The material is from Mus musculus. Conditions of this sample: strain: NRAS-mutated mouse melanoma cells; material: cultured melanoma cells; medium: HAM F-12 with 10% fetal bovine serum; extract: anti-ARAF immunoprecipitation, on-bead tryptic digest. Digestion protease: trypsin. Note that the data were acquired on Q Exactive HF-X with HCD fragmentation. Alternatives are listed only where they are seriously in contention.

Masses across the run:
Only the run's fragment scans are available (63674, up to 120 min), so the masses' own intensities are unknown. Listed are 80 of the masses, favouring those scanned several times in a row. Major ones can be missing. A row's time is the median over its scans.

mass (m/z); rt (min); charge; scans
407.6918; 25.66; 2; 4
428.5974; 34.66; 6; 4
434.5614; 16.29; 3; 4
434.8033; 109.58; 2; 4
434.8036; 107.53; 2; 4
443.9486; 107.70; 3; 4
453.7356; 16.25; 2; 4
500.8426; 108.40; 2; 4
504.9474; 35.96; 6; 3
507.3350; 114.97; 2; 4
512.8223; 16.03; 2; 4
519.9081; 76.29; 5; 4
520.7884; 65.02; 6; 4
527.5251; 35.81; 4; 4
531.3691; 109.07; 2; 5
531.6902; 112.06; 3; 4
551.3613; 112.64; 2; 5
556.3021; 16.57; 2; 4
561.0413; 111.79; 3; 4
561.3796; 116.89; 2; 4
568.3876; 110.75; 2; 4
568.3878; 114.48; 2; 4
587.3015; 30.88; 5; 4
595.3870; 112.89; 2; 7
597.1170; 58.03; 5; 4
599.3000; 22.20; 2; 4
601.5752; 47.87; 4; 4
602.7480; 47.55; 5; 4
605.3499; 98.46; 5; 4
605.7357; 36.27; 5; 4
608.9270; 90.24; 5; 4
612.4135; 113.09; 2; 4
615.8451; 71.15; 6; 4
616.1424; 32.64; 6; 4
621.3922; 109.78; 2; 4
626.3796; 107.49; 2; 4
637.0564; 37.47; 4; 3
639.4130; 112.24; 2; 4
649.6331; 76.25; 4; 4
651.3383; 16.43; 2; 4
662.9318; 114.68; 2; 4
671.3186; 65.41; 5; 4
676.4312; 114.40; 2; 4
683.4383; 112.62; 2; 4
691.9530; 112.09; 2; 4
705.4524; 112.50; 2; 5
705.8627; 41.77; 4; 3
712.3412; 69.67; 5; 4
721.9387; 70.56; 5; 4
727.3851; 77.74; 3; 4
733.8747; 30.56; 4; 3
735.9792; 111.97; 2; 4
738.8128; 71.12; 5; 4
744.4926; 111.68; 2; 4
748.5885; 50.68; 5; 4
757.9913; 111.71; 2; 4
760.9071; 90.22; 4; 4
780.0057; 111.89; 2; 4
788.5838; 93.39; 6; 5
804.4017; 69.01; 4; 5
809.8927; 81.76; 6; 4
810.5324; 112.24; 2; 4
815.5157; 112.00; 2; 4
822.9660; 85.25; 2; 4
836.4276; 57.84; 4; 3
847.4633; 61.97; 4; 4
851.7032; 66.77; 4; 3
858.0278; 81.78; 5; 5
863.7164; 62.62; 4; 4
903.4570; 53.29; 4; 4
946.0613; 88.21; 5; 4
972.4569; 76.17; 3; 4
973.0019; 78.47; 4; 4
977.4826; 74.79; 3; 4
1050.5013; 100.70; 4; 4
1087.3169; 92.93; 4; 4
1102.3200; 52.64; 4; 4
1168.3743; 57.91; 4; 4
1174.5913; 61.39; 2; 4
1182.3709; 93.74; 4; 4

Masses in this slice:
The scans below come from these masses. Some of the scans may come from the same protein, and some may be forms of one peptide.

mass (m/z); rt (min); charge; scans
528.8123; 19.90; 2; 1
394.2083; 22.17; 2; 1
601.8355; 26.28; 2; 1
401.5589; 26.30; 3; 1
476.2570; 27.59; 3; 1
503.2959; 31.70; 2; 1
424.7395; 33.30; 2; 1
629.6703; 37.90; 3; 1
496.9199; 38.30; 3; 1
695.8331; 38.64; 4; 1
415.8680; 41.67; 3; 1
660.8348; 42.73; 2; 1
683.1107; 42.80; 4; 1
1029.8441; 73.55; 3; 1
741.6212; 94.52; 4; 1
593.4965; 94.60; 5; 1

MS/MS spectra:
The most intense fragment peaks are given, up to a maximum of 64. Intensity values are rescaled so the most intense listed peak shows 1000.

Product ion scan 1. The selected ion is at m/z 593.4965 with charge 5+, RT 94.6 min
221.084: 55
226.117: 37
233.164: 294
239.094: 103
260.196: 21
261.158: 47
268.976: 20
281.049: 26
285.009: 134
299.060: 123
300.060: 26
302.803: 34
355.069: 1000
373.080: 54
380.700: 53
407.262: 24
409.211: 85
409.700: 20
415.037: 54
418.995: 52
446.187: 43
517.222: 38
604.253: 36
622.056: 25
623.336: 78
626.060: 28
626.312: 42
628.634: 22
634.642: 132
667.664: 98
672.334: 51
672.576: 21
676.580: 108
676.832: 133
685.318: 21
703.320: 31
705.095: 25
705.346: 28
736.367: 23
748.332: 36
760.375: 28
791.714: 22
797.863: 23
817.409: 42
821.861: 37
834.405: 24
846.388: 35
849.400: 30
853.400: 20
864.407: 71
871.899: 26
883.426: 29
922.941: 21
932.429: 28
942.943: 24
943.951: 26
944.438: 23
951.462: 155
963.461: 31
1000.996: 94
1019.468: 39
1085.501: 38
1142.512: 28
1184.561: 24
Assigned peaks: 233.164 a2 | 260.196 y2 | 261.158 b2 | 380.700 y6^2+ | 407.262 y3 | 409.211 y7^2+ | 446.187 int SDKD | 623.336 y5 | 634.642 y16^3+ | 667.664 y17^3+ | 791.714 y21^3+ | 817.409 y7 | 834.405 y22^3+ | 846.388 b8-18 | 849.400 y14^2+ | 864.407 b8 | 922.941 y15^2+ | 932.429 y8 | 942.943 y16-17^2+ | 951.462 y16^2+ | 963.461 b9 | 1000.996 y17^2+ | 1019.468 y9
Sequences that fit:
  FISDKDASVVGFFRDLFSDGHSEFLK, secure, 99%
Protein: Protein disulfide-isomerase A3 (Pdia3, P27773)

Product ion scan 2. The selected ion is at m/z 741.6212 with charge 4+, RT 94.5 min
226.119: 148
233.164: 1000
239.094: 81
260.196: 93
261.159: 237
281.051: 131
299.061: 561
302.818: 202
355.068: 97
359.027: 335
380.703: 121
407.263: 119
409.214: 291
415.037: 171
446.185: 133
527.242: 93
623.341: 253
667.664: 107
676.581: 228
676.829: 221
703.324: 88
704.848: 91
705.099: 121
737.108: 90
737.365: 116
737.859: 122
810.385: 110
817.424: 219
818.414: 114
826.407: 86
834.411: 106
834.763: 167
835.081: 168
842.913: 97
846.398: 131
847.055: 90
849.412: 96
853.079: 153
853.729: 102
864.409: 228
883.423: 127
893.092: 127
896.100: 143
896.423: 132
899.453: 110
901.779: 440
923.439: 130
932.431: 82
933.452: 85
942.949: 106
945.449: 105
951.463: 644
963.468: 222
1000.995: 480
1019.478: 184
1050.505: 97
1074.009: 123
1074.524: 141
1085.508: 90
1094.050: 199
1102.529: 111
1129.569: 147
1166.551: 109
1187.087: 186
Same neutral mass as scan 1, at another charge and at about the same time. Shared peaks include that scan's y7^2+, y8, y9, y14^2+, y16^2+, y17^2+, y17^3+ and y22^3+.
Assigned peaks: 233.164 a2 | 260.196 y2 | 261.159 b2 | 380.703 y6^2+ | 407.263 y3 | 409.214 y7^2+ | 446.185 int SDKD | 623.341 y5 | 667.664 y17^3+ | 676.581 y24^4+ | 676.829 y24^4+ isotope | 704.848 y25^4+ | 705.099 y25^4+ isotope | 737.108 p-18^4+ | 737.365 p-17^4+ | 817.424 y7 | 834.411 y22^3+ | 842.913 b15^2+ | 846.398 b8-18 | 849.412 y14^2+ | 853.079 b23^3+ | 864.409 b8 | 899.453 b16^2+ | 901.779 y24^3+ | 932.431 y8 | 942.949 y16-17^2+ | 951.463 y16^2+ | 963.468 b9 | 1000.995 y17^2+ | 1019.478 y9 | 1074.009 b19^2+ | 1094.050 y19^2+ | 1102.529 b20^2+ | 1129.569 y20^2+ | 1166.551 y10 | 1187.087 y21^2+
Sequences that fit:
  FISDKDASVVGFFRDLFSDGHSEFLK, secure, 99%
Protein: Protein disulfide-isomerase A3 (Pdia3, P27773)

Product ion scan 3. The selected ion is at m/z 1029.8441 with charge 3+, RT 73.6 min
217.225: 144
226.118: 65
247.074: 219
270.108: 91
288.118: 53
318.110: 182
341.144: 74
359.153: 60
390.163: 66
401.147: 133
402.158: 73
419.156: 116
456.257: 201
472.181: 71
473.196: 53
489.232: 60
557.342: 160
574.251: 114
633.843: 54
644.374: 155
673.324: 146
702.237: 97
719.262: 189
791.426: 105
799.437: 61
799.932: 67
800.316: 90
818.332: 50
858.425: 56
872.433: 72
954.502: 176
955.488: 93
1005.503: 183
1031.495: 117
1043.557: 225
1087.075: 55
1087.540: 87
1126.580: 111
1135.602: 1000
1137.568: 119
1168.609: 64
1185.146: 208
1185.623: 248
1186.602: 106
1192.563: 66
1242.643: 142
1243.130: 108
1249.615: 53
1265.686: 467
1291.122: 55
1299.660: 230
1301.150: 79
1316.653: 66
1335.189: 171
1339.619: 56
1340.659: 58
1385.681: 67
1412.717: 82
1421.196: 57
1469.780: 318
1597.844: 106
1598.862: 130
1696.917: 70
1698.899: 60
Assigned peaks: 247.074 b2 | 270.108 int DAT-18 | 288.118 int DAT | 318.110 b3 | 359.153 int DATA | 390.163 int PYE | 401.147 b4-18 | 402.158 int TAND | 419.156 b4 | 472.181 b5-18 | 489.232 int PYEV | 557.342 y5 | 574.251 int PSPYE | 644.374 y6 | 702.237 b7-17 | 719.262 b7 | 791.426 y7 | 799.437 y14^2+ | 799.932 y14^2+ isotope | 800.316 b8-18 | 818.332 b8 | 954.502 y8 | 1043.557 y18^2+ | 1087.075 y19^2+ | 1126.580 y20-18^2+ | 1135.602 y20^2+ | 1185.146 y21^2+ | 1242.643 y22^2+ | 1265.686 y11 | 1299.660 y23^2+ | 1335.189 y24^2+ | 1385.681 y25^2+ | 1412.717 y26-17^2+ | 1469.780 y13 | 1597.844 y14 | 1696.917 y15
Sequences that fit:
  MDATANDVPSPYEVKGFPTIYFSPANKK, secure, 99%
Protein: Protein disulfide-isomerase A3 (Pdia3, P27773)

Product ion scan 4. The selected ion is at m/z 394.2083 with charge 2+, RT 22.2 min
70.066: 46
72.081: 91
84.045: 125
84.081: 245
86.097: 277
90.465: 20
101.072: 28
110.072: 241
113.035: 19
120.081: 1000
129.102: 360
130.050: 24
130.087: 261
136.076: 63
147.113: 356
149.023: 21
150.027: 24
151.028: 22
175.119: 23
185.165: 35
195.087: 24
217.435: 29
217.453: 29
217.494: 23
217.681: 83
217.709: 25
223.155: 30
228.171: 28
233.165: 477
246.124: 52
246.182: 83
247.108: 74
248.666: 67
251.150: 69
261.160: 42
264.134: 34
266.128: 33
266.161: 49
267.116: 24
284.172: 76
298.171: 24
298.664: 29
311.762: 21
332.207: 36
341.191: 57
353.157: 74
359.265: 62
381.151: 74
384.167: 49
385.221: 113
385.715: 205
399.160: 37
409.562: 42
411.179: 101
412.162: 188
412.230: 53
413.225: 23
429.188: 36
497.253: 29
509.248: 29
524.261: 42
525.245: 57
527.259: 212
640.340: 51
Assigned peaks: 84.081 Imm-K-17 | 86.097 Imm-L/I | 110.072 Imm-H | 120.081 Imm-F | 129.102 y1-18 | 130.087 y1-17 | 147.113 y1 | 195.087 int GH | 233.165 a2 | 261.160 b2 | 264.134 y5^2+ | 266.128 int AGH | 266.161 y2-18 | 284.172 y2 | 341.191 y3 | 381.151 int DAGH | 412.230 y4 | 509.248 y5-18 | 527.259 y5 | 640.340 y6
Sequences that fit:
  FLDAGHK, probable, 95%
Protein: Protein disulfide-isomerase A3 (Pdia3, P27773)

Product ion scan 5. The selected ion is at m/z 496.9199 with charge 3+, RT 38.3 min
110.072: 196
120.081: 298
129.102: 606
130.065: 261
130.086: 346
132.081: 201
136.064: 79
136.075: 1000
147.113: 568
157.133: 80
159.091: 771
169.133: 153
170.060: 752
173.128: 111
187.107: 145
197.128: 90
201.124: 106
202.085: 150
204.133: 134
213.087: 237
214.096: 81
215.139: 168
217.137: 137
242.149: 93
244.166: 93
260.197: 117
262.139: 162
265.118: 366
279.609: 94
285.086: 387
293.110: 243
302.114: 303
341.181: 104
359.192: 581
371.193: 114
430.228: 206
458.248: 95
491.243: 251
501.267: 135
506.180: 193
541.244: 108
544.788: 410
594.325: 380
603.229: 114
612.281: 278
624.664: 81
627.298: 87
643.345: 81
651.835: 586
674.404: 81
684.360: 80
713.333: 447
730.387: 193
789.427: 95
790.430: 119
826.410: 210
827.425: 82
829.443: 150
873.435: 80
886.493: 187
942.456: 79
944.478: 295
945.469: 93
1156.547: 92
Assigned peaks: 129.102 y1-18 | 130.086 y1-17 | 147.113 y1 | 159.091 Imm-W | 262.139 y2 | 302.114 b2 | 341.181 y3-18 | 359.192 y3 | 430.228 y4 | 491.243 p-17^3+ | 501.267 y10^2+ | 544.788 y11^2+ | 594.325 y12^2+ | 651.835 y13^2+ | 684.360 y7-17
Sequences that fit:
  WDVSGSRATVAPDK, secure, 99%
Protein: a variant or close relative of Bifunctional glutamate/proline--tRNA ligase (Eprs1, Q8CGC7)

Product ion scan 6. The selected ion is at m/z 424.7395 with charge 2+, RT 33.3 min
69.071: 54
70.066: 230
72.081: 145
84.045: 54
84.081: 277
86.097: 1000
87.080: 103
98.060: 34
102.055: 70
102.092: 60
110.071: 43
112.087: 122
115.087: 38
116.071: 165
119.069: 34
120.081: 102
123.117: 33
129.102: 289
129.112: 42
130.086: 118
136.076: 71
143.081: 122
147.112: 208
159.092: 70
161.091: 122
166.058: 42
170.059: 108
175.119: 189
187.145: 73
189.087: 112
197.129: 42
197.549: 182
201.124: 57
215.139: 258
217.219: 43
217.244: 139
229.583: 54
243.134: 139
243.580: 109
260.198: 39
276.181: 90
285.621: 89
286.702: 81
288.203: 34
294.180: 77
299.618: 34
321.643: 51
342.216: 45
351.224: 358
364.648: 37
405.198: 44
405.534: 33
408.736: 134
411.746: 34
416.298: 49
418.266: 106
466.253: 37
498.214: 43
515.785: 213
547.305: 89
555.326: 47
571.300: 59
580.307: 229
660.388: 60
Assigned peaks: 84.045 Imm-E-18 | 84.081 Imm-K-17 | 86.097 Imm-L/I | 102.055 Imm-E | 129.102 y1-18 | 130.086 y1-17 | 147.112 y1 | 161.091 a2 | 189.087 b2 | 201.124 y4-17^2+ | 260.198 y2 | 418.266 y4 | 547.305 y5 | 660.388 y6
Sequences that fit:
  STIESALK, favoured, 80%
Protein: Translational activator of cytochrome c oxidase 1 (Taco1, Q8K0Z7), if the peptide is right

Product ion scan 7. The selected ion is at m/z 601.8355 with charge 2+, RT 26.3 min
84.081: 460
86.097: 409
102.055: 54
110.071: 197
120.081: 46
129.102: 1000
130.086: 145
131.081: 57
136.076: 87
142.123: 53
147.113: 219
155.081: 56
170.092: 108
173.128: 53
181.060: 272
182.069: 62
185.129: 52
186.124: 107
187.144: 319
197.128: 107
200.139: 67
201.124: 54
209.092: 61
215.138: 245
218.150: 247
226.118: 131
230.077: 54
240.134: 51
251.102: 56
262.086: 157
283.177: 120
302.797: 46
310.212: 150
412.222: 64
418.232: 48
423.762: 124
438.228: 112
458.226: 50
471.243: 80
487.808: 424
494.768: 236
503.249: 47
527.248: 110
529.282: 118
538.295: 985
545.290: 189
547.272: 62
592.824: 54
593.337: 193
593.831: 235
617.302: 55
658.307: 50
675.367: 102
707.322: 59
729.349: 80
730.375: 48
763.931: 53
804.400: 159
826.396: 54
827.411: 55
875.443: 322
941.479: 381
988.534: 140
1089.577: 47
Assigned peaks: 84.081 Imm-K-17 | 86.097 Imm-L/I | 102.055 Imm-E | 129.102 y1-18 | 130.086 y1-17 | 147.113 y1 | 187.144 a2 | 197.128 b2-18 | 200.139 y2-18 | 201.124 y2-17 | 215.138 b2 | 218.150 y2 | 310.212 b3-18 | 418.232 y4 | 438.228 y8^2+ | 458.226 int AEKE | 494.768 y9^2+ | 545.290 y10^2+ | 547.272 y5 | 592.824 p-18^2+ | 675.367 y6 | 804.400 y7 | 875.443 y8 | 988.534 y9 | 1089.577 y10
Sequences that fit:
  LTIAEKEAEAK, secure, 99%
Protein: Bifunctional glutamate/proline--tRNA ligase (Eprs1, Q8CGC7)

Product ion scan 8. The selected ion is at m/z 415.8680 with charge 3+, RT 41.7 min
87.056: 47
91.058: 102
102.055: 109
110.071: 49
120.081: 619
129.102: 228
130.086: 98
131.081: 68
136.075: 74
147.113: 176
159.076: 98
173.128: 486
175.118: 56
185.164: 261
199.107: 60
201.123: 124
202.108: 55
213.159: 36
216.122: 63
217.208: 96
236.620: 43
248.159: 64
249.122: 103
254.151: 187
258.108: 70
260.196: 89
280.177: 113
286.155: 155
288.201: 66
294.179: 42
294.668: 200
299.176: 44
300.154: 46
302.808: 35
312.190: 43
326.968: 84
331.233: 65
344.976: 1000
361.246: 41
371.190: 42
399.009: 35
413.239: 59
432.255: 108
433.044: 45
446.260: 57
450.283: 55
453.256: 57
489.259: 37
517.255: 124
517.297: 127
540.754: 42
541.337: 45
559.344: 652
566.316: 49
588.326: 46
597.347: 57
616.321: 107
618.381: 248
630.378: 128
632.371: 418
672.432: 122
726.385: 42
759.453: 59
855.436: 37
Assigned peaks: 87.056 Imm-N | 102.055 Imm-E | 120.081 Imm-F | 129.102 y1-18 | 130.086 y1-17 | 147.113 y1 | 249.122 a2 | 299.176 y4^2+ | 450.283 y3 | 540.754 y8-18^2+ | 597.347 y4 | 726.385 y5 | 855.436 y6
Sequences that fit:
  FENEEFFRK, secure, 99%
Protein: Core-binding factor subunit beta (Cbfb, Q08024)
Looks chimeric with: VRM[Oxidation]NVLADALK, charge 3, m/z 415.90; its peaks: 260.196 y2 | 331.233 y3 | 446.260 y4 | 517.255 b4 | 517.297 y5 | 616.321 b5 | 630.378 y6

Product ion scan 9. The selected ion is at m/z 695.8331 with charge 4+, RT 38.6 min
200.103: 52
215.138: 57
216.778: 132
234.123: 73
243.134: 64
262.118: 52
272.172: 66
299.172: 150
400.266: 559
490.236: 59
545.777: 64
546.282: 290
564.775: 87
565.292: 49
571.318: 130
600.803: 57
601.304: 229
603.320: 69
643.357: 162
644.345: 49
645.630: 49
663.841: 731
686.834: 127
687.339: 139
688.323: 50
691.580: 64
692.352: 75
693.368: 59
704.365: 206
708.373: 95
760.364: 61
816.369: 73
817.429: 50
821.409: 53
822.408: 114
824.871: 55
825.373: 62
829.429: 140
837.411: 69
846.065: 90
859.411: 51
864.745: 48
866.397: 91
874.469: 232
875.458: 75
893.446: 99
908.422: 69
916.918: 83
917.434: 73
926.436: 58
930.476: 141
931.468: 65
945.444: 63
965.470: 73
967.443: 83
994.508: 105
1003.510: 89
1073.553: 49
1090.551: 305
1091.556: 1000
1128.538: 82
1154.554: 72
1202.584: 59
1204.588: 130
Assigned peaks: 400.266 y3 | 643.357 y5 | 688.323 y11^2+ | 691.580 p-17^4+ | 816.369 b14-17^2+ | 824.871 b14^2+ | 825.373 b14^2+ isotope | 829.429 y6 | 864.745 y21^3+ | 866.397 b15-18^2+ | 916.918 b16-18^2+ | 930.476 y7 | 967.443 b17-18^2+ | 1154.554 b10
Sequences that fit:
  TSSGQRYFLNHNDQTTTWQDPRK, probable, 90%
Protein: Transcriptional coactivator YAP1 (Yap1, P46938)

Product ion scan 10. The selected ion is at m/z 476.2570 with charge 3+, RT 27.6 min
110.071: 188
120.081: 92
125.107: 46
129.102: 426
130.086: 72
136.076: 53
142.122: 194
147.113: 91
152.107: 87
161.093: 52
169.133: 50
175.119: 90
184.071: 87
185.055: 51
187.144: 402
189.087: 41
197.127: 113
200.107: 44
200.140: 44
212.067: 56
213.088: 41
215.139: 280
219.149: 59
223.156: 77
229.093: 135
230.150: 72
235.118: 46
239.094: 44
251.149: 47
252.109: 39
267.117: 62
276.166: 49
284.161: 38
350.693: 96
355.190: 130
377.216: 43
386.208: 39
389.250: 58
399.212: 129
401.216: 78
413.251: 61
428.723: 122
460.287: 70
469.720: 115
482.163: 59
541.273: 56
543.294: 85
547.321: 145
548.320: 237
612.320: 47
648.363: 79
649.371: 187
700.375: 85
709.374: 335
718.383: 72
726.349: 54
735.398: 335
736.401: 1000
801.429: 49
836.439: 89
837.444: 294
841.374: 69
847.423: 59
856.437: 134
Assigned peaks: 110.071 Imm-H | 120.081 Imm-F | 175.119 y1 | 200.107 y3^2+ | 212.067 b2-17 | 229.093 b2 | 350.693 b6-18^2+ | 355.190 y6^2+ | 377.216 int TKF | 399.212 y3 | 428.723 y7^2+ | 543.294 y9^2+ | 612.320 y5 | 700.375 b6-18 | 709.374 y6 | 718.383 b6 | 856.437 y7
Sequences that fit:
  NNITKFPNVHSR, secure, 99%
Protein: Formin-like protein 2 (Fmnl2, A2APV2)
Looks chimeric with: DDNHIPHLKQKLPDGQHQEK, charge 5, m/z 476.25; its peaks: 147.113 y1 | 482.163 b4 | 541.273 y4 | 726.349 y6 | 841.374 y7

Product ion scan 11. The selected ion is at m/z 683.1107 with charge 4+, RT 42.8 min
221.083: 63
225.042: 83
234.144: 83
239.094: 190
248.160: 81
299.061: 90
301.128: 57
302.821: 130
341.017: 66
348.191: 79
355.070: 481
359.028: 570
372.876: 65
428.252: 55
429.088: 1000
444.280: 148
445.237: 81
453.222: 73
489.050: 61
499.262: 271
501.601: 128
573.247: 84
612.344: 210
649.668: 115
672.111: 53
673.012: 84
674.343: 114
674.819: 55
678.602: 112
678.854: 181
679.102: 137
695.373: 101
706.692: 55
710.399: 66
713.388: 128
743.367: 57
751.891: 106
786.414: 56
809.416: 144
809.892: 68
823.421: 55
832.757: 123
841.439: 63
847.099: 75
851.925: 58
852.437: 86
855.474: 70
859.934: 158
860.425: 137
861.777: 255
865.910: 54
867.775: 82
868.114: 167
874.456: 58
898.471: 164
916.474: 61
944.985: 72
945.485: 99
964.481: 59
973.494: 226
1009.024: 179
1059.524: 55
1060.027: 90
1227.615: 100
Assigned peaks: 234.144 y2 | 348.191 b6-18^2+ | 372.876 y10^3+ | 499.262 b4 | 501.601 y14^3+ | 612.344 b5 | 673.012 y20^3+ | 678.602 p-18^4+ | 678.854 p-17^4+ | 679.102 p-17^4+ isotope | 695.373 b6-18 | 706.692 y21^3+ | 713.388 b6 | 751.891 y14^2+ | 809.416 y15^2+ | 832.757 b24^3+ | 841.439 b8 | 859.934 y16^2+ | 861.777 b25^3+ | 898.471 b9 | 916.474 y17^2+ | 944.985 y18^2+ | 945.485 y18^2+ isotope | 964.481 y19-18^2+ | 973.494 y19^2+ | 1009.024 y20^2+ | 1059.524 y21^2+ | 1060.027 y21^2+ isotope | 1227.615 b12
Sequences that fit:
  RVQDLTAGGITDIGSERRPEATTASK, probable, 90%
Protein: Alpha-taxilin (Txlna, Q6PAM1)

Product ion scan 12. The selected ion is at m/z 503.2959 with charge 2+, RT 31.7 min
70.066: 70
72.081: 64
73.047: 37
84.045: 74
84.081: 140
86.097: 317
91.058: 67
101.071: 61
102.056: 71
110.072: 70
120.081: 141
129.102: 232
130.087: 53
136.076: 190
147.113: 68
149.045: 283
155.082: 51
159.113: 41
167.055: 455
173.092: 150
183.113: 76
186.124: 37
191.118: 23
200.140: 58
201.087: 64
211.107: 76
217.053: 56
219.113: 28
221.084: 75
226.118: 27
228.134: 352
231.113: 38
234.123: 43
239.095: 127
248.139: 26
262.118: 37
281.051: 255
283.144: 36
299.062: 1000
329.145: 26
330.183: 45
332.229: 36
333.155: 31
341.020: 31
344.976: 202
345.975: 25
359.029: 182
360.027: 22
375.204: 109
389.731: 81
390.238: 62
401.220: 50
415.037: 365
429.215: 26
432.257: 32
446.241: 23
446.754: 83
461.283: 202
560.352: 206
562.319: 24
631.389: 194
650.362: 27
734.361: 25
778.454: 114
Assigned peaks: 72.081 Imm-V | 84.081 Imm-K-17 | 86.097 Imm-L/I | 120.081 Imm-F | 129.102 y1-18 | 130.087 y1-17 | 147.113 y1 | 200.140 a2 | 211.107 b2-17 | 228.134 b2 | 333.155 int NFA | 375.204 b3 | 389.731 y7^2+ | 429.215 b4-17 | 446.241 b4 | 446.754 y8^2+ | 461.283 y4 | 560.352 y5 | 631.389 y6 | 778.454 y7
Sequences that fit:
  LNFAVASRK, secure, 99%
Protein: Protein disulfide-isomerase A3 (Pdia3, P27773)

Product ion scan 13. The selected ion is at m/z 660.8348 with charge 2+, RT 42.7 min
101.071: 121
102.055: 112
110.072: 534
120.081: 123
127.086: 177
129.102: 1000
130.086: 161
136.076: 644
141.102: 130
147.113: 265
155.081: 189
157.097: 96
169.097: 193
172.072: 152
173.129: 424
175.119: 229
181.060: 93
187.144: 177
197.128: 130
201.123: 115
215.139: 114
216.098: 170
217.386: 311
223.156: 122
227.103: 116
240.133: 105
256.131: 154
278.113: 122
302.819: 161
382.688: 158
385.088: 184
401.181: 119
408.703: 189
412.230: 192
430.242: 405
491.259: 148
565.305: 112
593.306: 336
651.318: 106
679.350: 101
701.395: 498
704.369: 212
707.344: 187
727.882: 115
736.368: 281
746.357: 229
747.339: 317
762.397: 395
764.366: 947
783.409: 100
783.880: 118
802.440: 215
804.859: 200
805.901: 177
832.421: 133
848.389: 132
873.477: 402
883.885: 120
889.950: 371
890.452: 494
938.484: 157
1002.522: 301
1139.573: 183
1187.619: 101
Assigned peaks: none made
Sequences that fit: no confident match
Some peaks fit a peptide that may have been co-isolated: RTATYNGPPASPSLSHEATPLSQTR, charge 4, m/z 660.58; its peaks: 175.119 y1 | 430.242 b4 | 491.259 y4 | 593.306 b5 | 701.395 y6 | 707.344 b6 | 764.366 b7 | 802.440 y7 | 873.477 y8 | 1002.522 y9 | 1139.573 y10

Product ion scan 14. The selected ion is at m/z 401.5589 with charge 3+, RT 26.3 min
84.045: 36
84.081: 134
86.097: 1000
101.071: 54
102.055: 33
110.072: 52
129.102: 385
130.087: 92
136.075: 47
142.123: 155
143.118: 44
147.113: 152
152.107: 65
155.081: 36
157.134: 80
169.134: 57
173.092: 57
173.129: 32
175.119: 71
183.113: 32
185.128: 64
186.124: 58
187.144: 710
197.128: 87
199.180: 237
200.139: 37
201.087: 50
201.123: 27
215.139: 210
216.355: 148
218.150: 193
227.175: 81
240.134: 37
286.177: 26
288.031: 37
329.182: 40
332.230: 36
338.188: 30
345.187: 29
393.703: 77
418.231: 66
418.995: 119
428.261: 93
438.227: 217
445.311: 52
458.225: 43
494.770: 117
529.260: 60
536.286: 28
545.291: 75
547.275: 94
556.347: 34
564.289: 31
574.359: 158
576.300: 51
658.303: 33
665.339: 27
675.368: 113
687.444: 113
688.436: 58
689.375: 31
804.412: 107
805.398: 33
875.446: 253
Same neutral mass as scan 7, at another charge and at about the same time. The peaks in common include scan 7's y4, y5, y6, y7, y8, y8^2+, y9^2+ and y10^2+.
Assigned peaks: 84.045 Imm-E-18 | 84.081 Imm-K-17 | 86.097 Imm-L/I | 102.055 Imm-E | 129.102 y1-18 | 130.087 y1-17 | 147.113 y1 | 157.134 int IA-28 | 173.092 int AE-28 | 185.128 int IA | 187.144 a2 | 197.128 b2-18 | 200.139 y2-18 | 201.087 int AE | 201.123 y2-17 | 215.139 b2 | 218.150 y2 | 286.177 int TIA | 329.182 y3-18 | 338.188 y6^2+ | 393.703 y7-18^2+ | 418.231 y4 | 438.227 y8^2+ | 458.225 int AEKE | 494.770 y9^2+ | 529.260 y5-18 | 536.286 y10-18^2+ | 545.291 y10^2+ | 547.275 y5 | 675.368 y6 | 804.412 y7 | 875.446 y8
Sequences that fit:
  LTIAEKEAEAK, secure, 99%
Protein: Bifunctional glutamate/proline--tRNA ligase (Eprs1, Q8CGC7)

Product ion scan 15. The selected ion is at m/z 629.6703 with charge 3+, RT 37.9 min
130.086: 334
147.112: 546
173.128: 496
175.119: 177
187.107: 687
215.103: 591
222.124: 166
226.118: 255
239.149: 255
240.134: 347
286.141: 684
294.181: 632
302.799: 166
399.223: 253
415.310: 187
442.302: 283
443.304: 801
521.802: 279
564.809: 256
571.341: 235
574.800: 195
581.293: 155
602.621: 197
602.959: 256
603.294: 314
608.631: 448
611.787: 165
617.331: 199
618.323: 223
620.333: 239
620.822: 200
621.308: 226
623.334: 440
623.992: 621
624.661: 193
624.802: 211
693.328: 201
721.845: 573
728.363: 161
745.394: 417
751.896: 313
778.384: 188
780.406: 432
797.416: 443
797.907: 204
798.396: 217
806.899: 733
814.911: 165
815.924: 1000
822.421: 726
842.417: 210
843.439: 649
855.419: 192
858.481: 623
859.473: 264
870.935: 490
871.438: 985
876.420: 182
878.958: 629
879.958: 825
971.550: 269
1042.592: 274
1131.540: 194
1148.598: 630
Assigned peaks: 130.086 y1-17 | 147.112 y1 | 226.118 int AGP | 239.149 b2-18 | 240.134 b2-17 | 294.181 y2 | 574.800 y9^2+ | 623.992 p-17^3+ | 751.896 y13^2+ | 780.406 y14^2+ | 797.416 b15^2+ | 815.924 y15^2+ | 871.438 y16-17^2+ | 879.958 y16^2+ | 1148.598 y9
Sequences that fit:
  KQAGPASVPLRTEEEFK, probable, 90%
Protein: Protein disulfide-isomerase A3 (Pdia3, P27773)

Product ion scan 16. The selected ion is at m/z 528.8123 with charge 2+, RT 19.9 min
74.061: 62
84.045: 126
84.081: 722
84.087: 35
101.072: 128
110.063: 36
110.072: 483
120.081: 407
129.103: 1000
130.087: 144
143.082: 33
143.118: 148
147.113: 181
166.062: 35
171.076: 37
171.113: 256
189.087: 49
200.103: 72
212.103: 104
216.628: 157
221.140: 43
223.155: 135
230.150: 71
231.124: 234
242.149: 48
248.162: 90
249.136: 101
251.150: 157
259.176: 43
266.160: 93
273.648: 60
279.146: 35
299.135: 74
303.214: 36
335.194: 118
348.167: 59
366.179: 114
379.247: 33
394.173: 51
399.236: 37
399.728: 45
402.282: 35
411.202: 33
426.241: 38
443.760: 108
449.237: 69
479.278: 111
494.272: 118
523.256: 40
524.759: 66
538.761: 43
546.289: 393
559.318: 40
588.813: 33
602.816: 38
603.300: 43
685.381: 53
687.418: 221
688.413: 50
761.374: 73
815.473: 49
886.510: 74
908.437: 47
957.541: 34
Assigned peaks: 84.045 Imm-E-18 | 84.081 Imm-K-17 | 101.072 Imm-Q | 129.103 y1-18 | 130.087 y1-17 | 143.118 a2 | 147.113 y1 | 171.113 b2 | 242.149 b3 | 303.214 y2 | 399.236 y7-18^2+ | 399.728 y7-17^2+ | 402.282 y3 | 443.760 y8^2+ | 479.278 y9^2+ | 687.418 y6 | 815.473 y7 | 886.510 y8 | 957.541 y9
Sequences that fit:
  VAAQGEVVRK, secure, 99%
Protein: Bifunctional glutamate/proline--tRNA ligase (Eprs1, Q8CGC7)
Looks chimeric with: KHLDTKENTHFSQPNSTK, charge 4, m/z 528.77; its peaks: 248.162 y2 | 266.160 b2 | 335.194 y3 | 379.247 b3 | 449.237 y4 | 494.272 b4 | 546.289 y5 | 761.374 y7

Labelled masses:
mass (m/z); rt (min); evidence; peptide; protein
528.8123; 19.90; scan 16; VAAQGEVVRK; Eprs1
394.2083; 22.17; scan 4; FLDAGHK; Pdia3
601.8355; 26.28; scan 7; LTIAEKEAEAK; Eprs1
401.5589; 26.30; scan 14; LTIAEKEAEAK; Eprs1
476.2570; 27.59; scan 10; NNITKFPNVHSR; Fmnl2
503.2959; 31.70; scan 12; LNFAVASRK; Pdia3
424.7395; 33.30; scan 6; STIESALK (uncertain); Taco1, if the peptide is right
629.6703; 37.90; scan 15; KQAGPASVPLRTEEEFK; Pdia3
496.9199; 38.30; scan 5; WDVSGSRATVAPDK; a variant or close relative of Eprs1
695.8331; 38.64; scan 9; TSSGQRYFLNHNDQTTTWQDPRK; Yap1
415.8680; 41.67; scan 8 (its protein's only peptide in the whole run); FENEEFFRK; Cbfb (rests on one peptide)
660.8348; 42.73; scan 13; unknown; -
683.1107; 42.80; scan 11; RVQDLTAGGITDIGSERRPEATTASK; Txlna
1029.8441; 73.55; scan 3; MDATANDVPSPYEVKGFPTIYFSPANKK; Pdia3
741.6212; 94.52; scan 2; FISDKDASVVGFFRDLFSDGHSEFLK; Pdia3
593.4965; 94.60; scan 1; FISDKDASVVGFFRDLFSDGHSEFLK; Pdia3

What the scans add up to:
- Scans 1, 2, 3, 4, 12 and 15: 5 peptides of Protein disulfide-isomerase A3 (Pdia3, P27773). These scans cover residues 130-146, 148-173, 290-305 and 434-461 of its 505 residues.
- Scans 5, 7, 14 and 16: 3 peptides of Bifunctional glutamate/proline--tRNA ligase (Eprs1, Q8CGC7) or of its close relatives.